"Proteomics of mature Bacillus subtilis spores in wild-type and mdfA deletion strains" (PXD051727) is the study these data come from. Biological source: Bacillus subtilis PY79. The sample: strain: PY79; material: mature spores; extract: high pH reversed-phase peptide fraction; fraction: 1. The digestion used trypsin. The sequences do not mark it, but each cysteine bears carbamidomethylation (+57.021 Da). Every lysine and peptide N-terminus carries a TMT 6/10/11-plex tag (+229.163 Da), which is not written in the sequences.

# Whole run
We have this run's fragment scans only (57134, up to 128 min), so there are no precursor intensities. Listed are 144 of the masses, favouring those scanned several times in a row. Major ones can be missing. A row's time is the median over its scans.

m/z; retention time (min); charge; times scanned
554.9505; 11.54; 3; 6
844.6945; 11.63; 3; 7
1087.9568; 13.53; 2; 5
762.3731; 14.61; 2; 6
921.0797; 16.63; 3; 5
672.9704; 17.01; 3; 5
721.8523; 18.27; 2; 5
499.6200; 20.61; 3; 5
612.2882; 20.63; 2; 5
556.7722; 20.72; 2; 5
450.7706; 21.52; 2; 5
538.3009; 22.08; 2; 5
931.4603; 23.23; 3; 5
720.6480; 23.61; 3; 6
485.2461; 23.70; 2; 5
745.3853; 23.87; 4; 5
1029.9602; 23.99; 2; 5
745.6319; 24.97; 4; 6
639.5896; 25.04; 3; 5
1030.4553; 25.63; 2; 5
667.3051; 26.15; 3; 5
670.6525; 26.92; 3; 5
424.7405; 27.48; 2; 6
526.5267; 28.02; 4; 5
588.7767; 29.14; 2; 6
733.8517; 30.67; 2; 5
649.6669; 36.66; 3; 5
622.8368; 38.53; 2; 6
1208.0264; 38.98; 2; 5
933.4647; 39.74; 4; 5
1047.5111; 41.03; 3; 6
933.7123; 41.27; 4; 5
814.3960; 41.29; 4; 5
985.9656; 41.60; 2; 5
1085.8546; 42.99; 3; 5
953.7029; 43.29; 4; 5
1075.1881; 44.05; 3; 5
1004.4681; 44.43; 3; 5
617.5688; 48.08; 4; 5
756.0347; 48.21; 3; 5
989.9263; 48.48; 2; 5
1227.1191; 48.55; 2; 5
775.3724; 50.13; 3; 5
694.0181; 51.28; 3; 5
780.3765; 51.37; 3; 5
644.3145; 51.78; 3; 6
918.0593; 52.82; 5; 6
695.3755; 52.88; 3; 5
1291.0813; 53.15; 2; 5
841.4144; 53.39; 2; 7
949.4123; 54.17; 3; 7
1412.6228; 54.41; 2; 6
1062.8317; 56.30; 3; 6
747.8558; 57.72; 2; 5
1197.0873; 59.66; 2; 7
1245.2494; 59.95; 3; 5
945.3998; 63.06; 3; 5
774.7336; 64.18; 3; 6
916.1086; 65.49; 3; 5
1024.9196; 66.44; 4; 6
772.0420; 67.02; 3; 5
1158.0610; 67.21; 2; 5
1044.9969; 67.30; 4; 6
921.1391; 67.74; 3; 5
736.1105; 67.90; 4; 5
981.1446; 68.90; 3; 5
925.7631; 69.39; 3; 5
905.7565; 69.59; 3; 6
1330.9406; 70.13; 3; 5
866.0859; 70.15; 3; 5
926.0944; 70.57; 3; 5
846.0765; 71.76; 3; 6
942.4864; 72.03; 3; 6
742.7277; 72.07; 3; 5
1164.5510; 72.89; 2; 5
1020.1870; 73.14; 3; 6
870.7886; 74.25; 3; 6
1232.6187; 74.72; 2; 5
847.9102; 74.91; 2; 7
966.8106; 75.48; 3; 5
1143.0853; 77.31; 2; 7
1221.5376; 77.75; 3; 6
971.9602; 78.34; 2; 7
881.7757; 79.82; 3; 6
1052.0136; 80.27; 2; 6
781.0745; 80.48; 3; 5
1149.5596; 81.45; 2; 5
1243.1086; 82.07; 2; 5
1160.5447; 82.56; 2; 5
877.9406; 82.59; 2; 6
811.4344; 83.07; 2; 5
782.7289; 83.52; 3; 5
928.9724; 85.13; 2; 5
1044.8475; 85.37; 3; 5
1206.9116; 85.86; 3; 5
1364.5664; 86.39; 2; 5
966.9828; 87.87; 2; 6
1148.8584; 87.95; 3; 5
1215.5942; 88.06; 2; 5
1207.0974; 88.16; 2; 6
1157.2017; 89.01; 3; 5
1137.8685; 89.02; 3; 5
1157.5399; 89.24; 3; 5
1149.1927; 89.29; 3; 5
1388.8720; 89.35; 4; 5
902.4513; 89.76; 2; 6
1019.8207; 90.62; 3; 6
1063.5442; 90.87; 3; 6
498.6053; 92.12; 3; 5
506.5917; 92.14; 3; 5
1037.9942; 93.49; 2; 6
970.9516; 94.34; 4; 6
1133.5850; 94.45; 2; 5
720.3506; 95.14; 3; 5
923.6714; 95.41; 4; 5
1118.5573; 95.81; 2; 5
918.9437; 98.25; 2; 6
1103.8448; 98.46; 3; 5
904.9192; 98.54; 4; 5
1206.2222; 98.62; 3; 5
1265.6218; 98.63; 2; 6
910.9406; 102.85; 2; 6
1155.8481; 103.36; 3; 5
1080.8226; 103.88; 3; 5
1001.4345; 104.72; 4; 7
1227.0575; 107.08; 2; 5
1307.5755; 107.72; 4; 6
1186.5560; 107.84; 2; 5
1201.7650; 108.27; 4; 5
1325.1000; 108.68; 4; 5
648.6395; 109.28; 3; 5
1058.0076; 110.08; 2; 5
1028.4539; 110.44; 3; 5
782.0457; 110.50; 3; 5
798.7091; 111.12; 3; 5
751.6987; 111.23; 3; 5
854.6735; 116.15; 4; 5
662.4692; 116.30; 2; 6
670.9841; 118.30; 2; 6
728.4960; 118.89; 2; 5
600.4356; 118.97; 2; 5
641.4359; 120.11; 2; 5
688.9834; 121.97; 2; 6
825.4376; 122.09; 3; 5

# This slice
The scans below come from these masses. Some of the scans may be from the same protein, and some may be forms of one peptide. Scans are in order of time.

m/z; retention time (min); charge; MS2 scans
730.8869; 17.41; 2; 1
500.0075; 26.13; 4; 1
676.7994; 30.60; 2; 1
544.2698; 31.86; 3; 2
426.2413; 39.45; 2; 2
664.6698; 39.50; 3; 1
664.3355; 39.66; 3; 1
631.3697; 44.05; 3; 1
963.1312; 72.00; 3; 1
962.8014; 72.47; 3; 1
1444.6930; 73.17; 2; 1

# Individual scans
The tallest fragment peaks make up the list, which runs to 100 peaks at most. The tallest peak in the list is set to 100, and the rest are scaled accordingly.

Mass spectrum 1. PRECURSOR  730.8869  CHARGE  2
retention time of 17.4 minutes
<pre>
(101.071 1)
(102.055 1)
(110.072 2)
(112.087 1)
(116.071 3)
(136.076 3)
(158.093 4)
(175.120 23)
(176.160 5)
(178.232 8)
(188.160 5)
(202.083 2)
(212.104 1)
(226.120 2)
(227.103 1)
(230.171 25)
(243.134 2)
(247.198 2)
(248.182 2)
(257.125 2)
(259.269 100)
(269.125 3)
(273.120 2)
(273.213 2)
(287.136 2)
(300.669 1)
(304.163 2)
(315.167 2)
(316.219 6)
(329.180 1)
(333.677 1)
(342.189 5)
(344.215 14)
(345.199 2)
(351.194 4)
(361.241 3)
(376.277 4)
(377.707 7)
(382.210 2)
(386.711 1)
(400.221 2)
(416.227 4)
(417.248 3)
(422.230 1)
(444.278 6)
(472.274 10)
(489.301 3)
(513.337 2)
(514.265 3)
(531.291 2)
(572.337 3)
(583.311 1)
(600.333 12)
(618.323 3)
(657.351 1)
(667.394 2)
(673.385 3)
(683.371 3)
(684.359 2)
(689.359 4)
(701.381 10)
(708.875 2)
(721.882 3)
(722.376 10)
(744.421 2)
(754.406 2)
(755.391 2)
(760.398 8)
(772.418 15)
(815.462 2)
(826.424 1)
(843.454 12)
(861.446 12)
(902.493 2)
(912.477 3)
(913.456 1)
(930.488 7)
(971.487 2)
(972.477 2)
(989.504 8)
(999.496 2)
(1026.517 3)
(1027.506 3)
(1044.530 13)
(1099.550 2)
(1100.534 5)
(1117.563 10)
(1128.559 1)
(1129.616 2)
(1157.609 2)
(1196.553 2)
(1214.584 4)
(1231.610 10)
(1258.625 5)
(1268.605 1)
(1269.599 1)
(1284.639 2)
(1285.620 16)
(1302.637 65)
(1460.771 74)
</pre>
Peak identities: y1+ 175.120, y2+ 304.163, y3+ 417.248, y4+ 531.291, y5+ 618.323, y6+ 689.359, y7+ 760.398, y8+ 861.446, y9+ 989.504, y10+ 1117.563, b1+ 344.215, b2+ 472.274, b3+ 600.333, b4+ 701.381, b5+ 772.418, b6+ 843.454, b7+ 930.488, b8+ 1044.530, b9+ 1157.609, y1-NH3+ 158.093, y2-NH3+ 287.136, y3-NH3+ 400.221, y4-NH3+ 514.265, y9-H2O+ 971.487, y9-NH3+ 972.477, y10-H2O+ 1099.550, y10-NH3+ 1100.534, b3-NH3+ 583.311, b4-H2O+ 683.371, b4-NH3+ 684.359, b5-H2O+ 754.406, b5-NH3+ 755.391, b6-NH3+ 826.424, b7-H2O+ 912.477, b7-NH3+ 913.456, b8-H2O+ 1026.517, b8-NH3+ 1027.506, a1+ 316.219, a2+ 444.278, a3+ 572.337, a4+ 673.385, a5+ 744.421, a6+ 815.462, a7+ 902.493, a9+ 1129.616, p-H2O++ 721.882, p-NH3++ 722.376, p+ 1460.771, internal-ASN 273.120, internal-SNL 315.167, immonium Q 101.071, immonium E 102.055, immonium R-NH3 112.087, cleaved tag 230.171
Proposed sequence: NQQTAASNLER, very high

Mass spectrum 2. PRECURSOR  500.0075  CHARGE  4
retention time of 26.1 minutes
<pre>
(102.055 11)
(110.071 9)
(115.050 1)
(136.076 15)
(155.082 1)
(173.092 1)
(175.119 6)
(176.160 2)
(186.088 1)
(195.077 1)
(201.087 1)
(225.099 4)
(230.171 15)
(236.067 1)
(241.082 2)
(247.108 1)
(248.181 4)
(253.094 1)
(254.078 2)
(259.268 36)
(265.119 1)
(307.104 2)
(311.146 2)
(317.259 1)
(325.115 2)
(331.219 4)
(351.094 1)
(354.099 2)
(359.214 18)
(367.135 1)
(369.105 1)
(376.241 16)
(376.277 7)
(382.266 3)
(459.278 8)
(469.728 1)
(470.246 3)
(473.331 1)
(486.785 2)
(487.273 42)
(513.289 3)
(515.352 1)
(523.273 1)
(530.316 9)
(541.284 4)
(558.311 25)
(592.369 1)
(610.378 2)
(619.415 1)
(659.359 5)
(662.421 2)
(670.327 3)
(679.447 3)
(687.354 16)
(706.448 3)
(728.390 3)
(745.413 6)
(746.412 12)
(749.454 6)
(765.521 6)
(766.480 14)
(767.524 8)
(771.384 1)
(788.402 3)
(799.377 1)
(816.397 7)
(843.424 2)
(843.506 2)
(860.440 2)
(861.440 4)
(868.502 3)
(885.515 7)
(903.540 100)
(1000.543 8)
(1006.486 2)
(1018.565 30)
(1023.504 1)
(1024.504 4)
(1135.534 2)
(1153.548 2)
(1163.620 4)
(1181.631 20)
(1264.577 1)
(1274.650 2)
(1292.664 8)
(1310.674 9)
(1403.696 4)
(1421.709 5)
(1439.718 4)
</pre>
Peak identities: y1+ 175.119, y3+ 679.447, y4+ 766.480, y5+ 903.540, y6+ 1018.565, y7+ 1181.631, y8+ 1310.674, y9+ 1439.718, b1+ 359.214, b2+ 487.273, b3+ 558.311, b4+ 687.354, b5+ 816.397, y2-NH3+ 515.352, y3-NH3+ 662.421, y4-NH3+ 749.454, y7-H2O+ 1163.620, y8-H2O+ 1292.664, y9-H2O+ 1421.709, b2-NH3+ 470.246, b3-NH3+ 541.284, b4-NH3+ 670.327, b5-NH3+ 799.377, a1+ 331.219, a2+ 459.278, a3+ 530.316, a4+ 659.359, a5+ 788.402, internal-AE-CO 173.092, internal-AE 201.087, internal-HS 225.099, internal-N[+0.9840]H 253.094, internal-SFK 592.369, immonium E 102.055, immonium H 110.071, immonium Y 136.076, cleaved tag 230.171
Proposed sequence: EQAEEYN[+0.9840]HSFKR, very high

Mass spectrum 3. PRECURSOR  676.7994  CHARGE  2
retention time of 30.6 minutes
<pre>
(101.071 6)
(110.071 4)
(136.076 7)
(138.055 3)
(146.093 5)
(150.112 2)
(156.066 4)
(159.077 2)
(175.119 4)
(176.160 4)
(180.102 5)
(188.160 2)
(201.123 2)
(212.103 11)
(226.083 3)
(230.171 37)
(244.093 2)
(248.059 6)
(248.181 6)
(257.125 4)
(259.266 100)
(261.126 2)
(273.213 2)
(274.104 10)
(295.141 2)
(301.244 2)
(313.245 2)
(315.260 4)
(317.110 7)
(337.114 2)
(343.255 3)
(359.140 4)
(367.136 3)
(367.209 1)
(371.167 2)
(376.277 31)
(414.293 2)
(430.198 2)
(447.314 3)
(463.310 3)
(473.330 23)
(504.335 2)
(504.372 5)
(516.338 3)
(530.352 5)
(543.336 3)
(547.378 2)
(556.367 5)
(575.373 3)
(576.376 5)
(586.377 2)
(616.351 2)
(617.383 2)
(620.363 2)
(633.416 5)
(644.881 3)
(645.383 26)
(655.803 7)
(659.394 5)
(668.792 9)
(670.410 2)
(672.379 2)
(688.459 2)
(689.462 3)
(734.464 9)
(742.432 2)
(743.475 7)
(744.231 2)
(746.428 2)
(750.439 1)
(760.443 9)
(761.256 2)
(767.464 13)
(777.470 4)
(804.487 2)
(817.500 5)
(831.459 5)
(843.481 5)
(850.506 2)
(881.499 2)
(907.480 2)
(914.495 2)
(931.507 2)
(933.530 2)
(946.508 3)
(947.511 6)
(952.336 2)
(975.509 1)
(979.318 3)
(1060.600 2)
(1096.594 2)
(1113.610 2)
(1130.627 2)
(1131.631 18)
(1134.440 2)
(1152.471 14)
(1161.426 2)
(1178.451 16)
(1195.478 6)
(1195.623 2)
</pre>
Peak identities: none
Proposed sequence: unassigned

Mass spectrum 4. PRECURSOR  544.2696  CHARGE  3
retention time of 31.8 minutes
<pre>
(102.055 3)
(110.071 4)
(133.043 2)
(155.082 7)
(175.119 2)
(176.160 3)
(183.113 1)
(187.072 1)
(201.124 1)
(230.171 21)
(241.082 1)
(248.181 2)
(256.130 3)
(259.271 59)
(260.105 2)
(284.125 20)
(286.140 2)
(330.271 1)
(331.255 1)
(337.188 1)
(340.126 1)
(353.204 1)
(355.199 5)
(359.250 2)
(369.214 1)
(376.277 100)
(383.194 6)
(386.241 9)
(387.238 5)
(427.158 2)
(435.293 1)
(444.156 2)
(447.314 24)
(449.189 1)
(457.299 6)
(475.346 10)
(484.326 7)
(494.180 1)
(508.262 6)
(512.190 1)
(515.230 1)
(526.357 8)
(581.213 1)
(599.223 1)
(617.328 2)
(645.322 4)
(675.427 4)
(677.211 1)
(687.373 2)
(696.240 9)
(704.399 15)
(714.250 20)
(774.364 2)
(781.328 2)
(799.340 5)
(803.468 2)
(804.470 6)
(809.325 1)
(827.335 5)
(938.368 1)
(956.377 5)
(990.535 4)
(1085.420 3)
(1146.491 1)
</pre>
Peak identities: none
Proposed sequence: unidentified

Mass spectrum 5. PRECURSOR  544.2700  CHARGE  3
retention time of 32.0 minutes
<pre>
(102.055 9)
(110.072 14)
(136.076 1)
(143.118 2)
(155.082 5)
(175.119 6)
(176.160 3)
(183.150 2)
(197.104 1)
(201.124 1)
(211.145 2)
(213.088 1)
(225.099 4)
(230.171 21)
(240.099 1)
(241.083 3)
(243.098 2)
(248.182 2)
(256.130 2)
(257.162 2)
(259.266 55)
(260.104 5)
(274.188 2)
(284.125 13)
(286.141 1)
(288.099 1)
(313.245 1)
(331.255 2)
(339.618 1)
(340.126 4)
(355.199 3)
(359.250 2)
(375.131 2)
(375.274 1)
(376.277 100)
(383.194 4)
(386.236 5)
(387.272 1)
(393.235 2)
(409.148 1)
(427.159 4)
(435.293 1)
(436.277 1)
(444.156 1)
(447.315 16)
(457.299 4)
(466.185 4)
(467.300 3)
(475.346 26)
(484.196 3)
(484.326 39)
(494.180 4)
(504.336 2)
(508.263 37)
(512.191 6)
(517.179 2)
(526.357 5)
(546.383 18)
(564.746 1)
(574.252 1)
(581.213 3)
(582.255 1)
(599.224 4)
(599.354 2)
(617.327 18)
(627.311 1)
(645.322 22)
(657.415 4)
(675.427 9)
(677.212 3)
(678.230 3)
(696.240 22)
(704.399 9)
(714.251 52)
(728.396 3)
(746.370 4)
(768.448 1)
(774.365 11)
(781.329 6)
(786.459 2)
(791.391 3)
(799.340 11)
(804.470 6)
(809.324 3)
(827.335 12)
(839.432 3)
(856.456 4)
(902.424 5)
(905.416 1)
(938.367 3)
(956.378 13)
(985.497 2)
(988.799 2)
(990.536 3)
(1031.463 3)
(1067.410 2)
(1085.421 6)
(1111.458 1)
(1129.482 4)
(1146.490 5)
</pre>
Peak identities: y1+ 175.119, y2+ 274.188, y3+ 387.272, y4+ 484.326, y5+ 599.354, y6+ 728.396, y7+ 856.456, y8+ 985.497, b1+ 393.235, b2+ 508.263, b3+ 645.322, b4+ 774.365, b5+ 902.424, b6+ 1031.463, b7+ 1146.490, y2-NH3+ 257.162, y4-NH3+ 467.300, y7-NH3+ 839.432, b3-H2O+ 627.311, b7-H2O++ 564.746, a3+ 617.327, a4+ 746.370, immonium E 102.055, immonium H 110.072, immonium Y 136.076, cleaved tag 230.171
Proposed sequence: YDHEQEDPLVR at M+1, high

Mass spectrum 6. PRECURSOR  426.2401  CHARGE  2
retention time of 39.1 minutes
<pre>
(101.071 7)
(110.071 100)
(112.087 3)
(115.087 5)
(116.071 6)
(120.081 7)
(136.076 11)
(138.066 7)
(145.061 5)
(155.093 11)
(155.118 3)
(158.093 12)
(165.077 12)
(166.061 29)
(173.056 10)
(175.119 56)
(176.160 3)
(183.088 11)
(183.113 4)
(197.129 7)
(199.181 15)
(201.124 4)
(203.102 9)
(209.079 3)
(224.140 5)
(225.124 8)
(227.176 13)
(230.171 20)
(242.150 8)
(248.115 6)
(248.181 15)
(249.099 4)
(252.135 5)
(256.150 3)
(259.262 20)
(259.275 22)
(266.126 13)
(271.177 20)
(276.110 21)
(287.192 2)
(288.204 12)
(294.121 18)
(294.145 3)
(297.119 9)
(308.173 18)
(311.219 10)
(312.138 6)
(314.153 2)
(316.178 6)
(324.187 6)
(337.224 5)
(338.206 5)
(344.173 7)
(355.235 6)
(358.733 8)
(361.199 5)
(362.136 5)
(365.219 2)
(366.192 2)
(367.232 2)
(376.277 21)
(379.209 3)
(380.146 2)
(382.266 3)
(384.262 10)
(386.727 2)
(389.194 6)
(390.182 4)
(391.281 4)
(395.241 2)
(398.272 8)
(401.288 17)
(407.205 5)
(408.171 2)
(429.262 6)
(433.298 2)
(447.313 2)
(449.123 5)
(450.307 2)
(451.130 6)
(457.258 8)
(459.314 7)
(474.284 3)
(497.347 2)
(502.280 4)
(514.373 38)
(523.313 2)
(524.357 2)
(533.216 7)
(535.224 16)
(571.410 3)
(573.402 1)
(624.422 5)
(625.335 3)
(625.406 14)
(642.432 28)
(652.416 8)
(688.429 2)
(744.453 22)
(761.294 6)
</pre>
Peak identities: none
Proposed sequence: no confident match

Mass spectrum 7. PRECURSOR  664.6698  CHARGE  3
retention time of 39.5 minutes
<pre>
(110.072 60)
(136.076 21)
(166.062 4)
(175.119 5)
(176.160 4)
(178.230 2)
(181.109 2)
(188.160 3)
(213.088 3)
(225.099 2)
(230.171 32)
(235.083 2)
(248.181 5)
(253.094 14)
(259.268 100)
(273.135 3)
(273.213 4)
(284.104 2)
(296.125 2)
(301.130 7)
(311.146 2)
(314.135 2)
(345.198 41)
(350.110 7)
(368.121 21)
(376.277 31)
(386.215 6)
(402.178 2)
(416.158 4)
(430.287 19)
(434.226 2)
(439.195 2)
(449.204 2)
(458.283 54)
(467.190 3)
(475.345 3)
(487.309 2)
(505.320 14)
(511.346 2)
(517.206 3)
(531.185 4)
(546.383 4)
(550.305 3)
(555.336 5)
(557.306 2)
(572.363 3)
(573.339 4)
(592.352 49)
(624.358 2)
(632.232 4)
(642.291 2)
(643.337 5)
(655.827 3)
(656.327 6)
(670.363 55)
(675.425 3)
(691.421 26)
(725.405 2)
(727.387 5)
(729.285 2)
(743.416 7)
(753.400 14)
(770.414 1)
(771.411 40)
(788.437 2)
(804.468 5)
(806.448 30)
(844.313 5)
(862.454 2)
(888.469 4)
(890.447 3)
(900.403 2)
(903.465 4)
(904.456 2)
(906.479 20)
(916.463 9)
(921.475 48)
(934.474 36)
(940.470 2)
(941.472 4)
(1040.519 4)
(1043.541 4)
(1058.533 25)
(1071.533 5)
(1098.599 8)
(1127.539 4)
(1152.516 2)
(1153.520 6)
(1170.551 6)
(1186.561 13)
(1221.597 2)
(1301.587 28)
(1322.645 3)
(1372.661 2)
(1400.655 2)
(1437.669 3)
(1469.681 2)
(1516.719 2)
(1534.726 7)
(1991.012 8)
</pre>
Peak identities: y1+ 376.277, y2+ 505.320, y3+ 592.352, y4+ 691.421, y5+ 806.448, y6+ 921.475, y7+ 1058.533, y8+ 1221.597, y9+ 1322.645, y10+ 1437.669, y11+ 1534.726, b1+ 345.198, b2+ 458.283, b3+ 555.336, b4+ 670.363, b5+ 771.411, b6+ 934.474, b7+ 1071.533, b8+ 1186.561, b9+ 1301.587, b10+ 1400.655, y2-H2O+ 487.309, y5-H2O+ 788.437, y6-H2O+ 903.465, y6-NH3+ 904.456, y7-H2O+ 1040.519, y11-H2O+ 1516.719, b5-H2O+ 753.400, b6-H2O+ 916.463, b9-H2O++ 642.291, b11-H2O+ 1469.681, a2+ 430.287, a5+ 743.416, a6+ 906.479, a7+ 1043.541, a10+ 1372.661, internal-PN[+0.9840] 213.088, internal-HD-CO 225.099, internal-HD 253.094, internal-YH-CO 273.135, internal-PN[+0.9840]T-H2O 296.125, internal-YH 301.130, internal-PN[+0.9840]T 314.135, internal-HDD 368.121, internal-TYH 402.178, internal-YHD 416.158, internal-HDDV 467.190, internal-N[+0.9840]TYH 517.206, internal-YHDD 531.185, internal-PN[+0.9840]TYHD 729.285, immonium H 110.072, immonium Y 136.076, cleaved tag 230.171
Proposed sequence: DIPN[+0.9840]TYHDDVSEK, very high

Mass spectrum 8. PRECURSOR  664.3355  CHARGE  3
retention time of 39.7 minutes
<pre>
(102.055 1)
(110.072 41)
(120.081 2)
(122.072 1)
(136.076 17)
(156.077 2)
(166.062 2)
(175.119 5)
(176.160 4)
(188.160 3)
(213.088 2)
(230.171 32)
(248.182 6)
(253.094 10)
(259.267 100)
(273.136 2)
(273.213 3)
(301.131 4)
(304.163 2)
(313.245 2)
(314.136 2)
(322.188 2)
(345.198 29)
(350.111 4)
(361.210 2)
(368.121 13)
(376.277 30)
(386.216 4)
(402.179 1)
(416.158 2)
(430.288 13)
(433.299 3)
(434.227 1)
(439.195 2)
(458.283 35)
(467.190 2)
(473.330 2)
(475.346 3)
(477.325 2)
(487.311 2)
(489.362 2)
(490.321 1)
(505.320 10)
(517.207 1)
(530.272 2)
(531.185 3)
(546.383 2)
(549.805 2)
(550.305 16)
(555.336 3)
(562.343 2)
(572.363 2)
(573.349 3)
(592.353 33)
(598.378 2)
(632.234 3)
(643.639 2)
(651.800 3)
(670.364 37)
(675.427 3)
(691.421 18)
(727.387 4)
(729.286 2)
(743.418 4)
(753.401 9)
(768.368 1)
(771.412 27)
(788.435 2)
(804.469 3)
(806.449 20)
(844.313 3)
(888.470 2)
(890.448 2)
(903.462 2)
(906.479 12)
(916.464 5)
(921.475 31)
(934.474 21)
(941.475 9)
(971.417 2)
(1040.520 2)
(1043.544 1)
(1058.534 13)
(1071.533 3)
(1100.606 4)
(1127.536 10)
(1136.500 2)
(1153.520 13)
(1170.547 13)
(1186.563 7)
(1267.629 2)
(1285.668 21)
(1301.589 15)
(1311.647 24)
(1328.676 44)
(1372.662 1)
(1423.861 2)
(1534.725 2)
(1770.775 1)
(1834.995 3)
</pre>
Compared with scan 7, this peptide measures about 1.00 Da lighter. Recurring here: that scan's b3+, y1+, y2+, y3+, y4+, y5+, y6+ and y7+.
Peak identities: y1+ 376.277, y2+ 505.320, y3+ 592.353, y4+ 691.421, y5+ 806.449, y6+ 921.475, y7+ 1058.534, b1+ 345.198, b2+ 458.283, b3+ 555.336, y2-H2O+ 487.311, y5-H2O+ 788.435, y6-H2O+ 903.462, y7-H2O+ 1040.520, b5-NH3+ 753.401, b6-NH3+ 916.464, a2+ 430.288, internal-HDD 368.121, internal-TYH 402.179, internal-YHD 416.158, internal-HDDV 467.190, internal-TYHD 517.207, internal-YHDD 531.185, immonium E 102.055, immonium H 110.072, immonium Y 136.076, cleaved tag 230.171
Proposed sequence: DIPNTYHDDVSEK, high

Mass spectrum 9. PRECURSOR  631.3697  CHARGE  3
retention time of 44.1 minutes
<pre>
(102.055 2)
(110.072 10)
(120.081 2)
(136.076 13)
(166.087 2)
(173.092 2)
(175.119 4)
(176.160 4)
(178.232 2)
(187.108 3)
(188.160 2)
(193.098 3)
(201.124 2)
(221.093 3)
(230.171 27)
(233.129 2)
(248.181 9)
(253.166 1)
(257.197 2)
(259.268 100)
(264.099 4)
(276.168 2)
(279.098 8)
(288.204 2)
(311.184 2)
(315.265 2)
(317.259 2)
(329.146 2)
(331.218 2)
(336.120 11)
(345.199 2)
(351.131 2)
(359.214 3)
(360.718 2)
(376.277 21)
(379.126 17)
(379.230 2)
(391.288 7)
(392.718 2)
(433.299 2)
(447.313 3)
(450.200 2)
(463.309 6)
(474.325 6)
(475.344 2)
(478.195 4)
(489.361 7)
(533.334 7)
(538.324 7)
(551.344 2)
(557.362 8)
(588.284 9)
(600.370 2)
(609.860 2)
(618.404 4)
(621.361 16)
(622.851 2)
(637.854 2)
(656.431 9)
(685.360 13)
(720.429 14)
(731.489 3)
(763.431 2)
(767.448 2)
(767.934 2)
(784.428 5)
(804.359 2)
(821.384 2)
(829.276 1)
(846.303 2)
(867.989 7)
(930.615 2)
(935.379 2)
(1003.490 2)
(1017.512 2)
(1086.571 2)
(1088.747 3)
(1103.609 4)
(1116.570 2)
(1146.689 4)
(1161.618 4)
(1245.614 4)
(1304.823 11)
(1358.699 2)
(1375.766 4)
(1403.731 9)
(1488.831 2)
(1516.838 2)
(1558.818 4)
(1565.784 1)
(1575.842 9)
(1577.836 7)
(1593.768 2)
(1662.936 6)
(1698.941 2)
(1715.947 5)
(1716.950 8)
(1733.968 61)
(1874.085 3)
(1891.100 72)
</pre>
Peak identities: y1+ 376.277, y2+ 489.361, y3+ 618.404, y4+ 731.489, y5+ 1088.747, y7+ 1304.823, y9++ 767.448, b1+ 359.214, b3+ 588.284, b5+ 804.359, b6+ 1161.618, b7++ 637.854, b9+ 1516.838, a1+ 331.218, a9+ 1488.831, immonium E 102.055, cleaved tag 230.171
Proposed sequence: ENDSEKLEIK, high

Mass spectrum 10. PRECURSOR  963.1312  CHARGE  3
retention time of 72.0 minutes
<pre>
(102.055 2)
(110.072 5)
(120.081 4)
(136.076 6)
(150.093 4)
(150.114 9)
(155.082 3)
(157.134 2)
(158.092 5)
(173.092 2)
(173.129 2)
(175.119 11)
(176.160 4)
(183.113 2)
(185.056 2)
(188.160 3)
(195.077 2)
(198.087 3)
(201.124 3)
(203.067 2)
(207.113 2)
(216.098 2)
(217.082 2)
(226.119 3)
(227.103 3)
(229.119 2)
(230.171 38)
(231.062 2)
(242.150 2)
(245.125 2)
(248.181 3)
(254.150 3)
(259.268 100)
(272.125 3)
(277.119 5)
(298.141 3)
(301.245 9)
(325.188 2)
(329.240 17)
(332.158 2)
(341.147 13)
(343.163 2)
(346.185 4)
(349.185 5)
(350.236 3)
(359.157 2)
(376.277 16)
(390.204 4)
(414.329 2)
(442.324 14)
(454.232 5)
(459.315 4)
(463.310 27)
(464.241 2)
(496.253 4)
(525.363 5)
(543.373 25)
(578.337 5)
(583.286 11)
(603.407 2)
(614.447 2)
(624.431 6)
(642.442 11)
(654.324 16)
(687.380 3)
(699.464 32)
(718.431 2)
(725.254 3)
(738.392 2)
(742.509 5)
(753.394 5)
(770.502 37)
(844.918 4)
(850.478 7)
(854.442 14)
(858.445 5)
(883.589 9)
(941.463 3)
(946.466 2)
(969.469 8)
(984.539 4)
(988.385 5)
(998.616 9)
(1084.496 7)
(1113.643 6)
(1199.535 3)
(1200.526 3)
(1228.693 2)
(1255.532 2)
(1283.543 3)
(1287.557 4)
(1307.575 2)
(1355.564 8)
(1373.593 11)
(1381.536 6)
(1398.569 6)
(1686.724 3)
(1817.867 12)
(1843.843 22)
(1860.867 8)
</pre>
Peak identities: y1+ 175.119, y3+ 349.185, y4+ 496.253, y5+ 583.286, y6+ 654.324, y7+ 753.394, y8+ 854.442, y9+ 969.469, y10+ 1084.496, y11+ 1199.535, y13+ 1373.593, b1+ 329.240, b2+ 442.324, b3+ 543.373, b4+ 642.442, b5+ 699.464, b6+ 770.502, b7+ 883.589, b8+ 998.616, b9+ 1113.643, y1-NH3+ 158.092, y2-NH3+ 245.125, y3-NH3+ 332.158, b3-H2O+ 525.363, b4-H2O+ 624.431, a1+ 301.245, a2+ 414.329, a4+ 614.447, a6+ 742.509, internal-TA-H2O 155.082, internal-TA 173.092, internal-TV-CO 173.129, internal-TV-H2O 183.113, internal-SD-H2O 185.056, internal-NT-H2O 198.087, internal-TV 201.124, internal-SD 203.067, internal-NT 216.098, internal-DT 217.082, internal-LD 229.119, internal-DD 231.062, internal-GAL 242.150, immonium F 120.081, cleaved tag 230.171
Proposed sequence: VITVGALDDNNTASSDDDTVASFSSR at M+1, high

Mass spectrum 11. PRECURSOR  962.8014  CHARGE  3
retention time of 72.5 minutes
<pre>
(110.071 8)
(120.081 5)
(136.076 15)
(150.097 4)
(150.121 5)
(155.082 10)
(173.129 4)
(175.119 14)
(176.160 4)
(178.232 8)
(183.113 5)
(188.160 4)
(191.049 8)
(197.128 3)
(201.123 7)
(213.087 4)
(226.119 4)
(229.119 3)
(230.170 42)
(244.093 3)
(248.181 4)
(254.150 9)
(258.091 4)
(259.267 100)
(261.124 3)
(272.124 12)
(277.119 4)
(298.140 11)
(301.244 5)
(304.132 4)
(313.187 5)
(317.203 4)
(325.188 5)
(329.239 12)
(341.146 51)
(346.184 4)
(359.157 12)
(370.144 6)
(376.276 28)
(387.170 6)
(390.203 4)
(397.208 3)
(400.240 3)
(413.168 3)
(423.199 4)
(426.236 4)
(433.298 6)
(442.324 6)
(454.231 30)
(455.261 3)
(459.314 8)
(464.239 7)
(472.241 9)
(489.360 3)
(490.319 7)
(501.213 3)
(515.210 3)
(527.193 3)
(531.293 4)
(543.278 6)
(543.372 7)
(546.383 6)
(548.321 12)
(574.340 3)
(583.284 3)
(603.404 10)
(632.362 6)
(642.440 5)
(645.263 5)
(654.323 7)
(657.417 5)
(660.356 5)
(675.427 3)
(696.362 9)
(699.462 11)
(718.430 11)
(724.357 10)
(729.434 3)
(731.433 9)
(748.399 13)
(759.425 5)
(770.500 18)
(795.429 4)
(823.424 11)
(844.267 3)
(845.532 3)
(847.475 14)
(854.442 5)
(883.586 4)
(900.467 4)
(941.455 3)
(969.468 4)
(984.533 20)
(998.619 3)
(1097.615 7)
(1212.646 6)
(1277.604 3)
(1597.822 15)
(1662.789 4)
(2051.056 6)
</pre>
Peak identities: y1+ 175.119, y5+ 583.284, y6+ 654.323, y8+ 854.442, y9+ 969.468, b1+ 329.239, b2+ 442.324, b3+ 543.372, b4+ 642.440, b5+ 699.462, b6+ 770.500, b7+ 883.586, b8+ 998.619, a1+ 301.244, immonium F 120.081, cleaved tag 230.170
Proposed sequence: VITVGALDDNNTASSDDDTVASFSSR, high

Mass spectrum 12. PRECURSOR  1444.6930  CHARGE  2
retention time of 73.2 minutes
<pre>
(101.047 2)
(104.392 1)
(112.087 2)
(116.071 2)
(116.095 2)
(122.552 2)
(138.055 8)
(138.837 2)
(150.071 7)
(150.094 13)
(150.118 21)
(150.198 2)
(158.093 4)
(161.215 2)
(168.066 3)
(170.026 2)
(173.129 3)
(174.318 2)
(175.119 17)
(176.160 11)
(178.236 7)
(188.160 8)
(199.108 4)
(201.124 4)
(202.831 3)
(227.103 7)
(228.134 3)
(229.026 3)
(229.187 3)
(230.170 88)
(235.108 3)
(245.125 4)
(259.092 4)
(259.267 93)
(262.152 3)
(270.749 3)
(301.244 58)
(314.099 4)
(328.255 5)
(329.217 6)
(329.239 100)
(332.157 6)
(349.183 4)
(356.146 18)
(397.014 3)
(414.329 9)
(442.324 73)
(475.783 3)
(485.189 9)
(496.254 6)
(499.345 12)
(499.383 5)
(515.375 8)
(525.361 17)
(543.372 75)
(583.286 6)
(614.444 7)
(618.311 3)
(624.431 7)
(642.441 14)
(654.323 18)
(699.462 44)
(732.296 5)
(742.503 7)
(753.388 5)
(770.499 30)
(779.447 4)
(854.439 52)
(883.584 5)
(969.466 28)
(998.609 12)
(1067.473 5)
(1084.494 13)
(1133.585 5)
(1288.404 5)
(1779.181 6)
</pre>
Peak identities: y1+ 175.119, y2+ 262.152, y3+ 349.183, y4+ 496.254, y5+ 583.286, y6+ 654.323, y7+ 753.388, y8+ 854.439, y9+ 969.466, y10+ 1084.494, b1+ 329.239, b2+ 442.324, b3+ 543.372, b4+ 642.441, b5+ 699.462, b6+ 770.499, b7+ 883.584, b8+ 998.609, y1-NH3+ 158.093, y2-NH3+ 245.125, y3-NH3+ 332.157, y10-NH3+ 1067.473, b3-H2O+ 525.361, b4-H2O+ 624.431, a1+ 301.244, a2+ 414.329, a3+ 515.375, a4+ 614.444, a6+ 742.503, internal-TV-CO 173.129, internal-TV 201.124, internal-VGA 228.134, internal-SF 235.108, immonium R-NH3 112.087, cleaved tag 230.170
Proposed sequence: VITVGALDDNNTASSDDDTVASFSSR at M+2, high

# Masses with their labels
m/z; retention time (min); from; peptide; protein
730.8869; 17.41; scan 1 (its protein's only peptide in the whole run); NQQTAASNLER; uppS (rests on one peptide)
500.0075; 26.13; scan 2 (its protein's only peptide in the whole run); EQAEEYN[+0.9840]HSFKR; ybeY (rests on one peptide)
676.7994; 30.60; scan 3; unknown; -
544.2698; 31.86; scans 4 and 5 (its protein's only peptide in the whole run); YDHEQEDPLVR at M+1; aprX (rests on one peptide)
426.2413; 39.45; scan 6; unknown; -
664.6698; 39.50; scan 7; DIPN[+0.9840]TYHDDVSEK; ymfM
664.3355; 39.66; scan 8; DIPNTYHDDVSEK; ymfM
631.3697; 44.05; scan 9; ENDSEKLEIK; ymfM
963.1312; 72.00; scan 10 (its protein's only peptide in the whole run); VITVGALDDNNTASSDDDTVASFSSR at M+1; aprX (rests on one peptide)
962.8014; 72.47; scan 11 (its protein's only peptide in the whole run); VITVGALDDNNTASSDDDTVASFSSR; aprX (rests on one peptide)
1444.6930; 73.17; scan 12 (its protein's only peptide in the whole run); VITVGALDDNNTASSDDDTVASFSSR at M+2; aprX (rests on one peptide)

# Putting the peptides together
- Scans 5, 10, 11 and 12: 2 peptides of Serine protease AprX (aprX, O31788). These scans cover residues 265-275 and 310-335 of its 442 residues.
- Scans 7, 8 and 9: 2 peptides of Uncharacterized membrane protein YmfM (ymfM, O31771). These scans cover residues 59-71 and 173-182 of its 288 residues.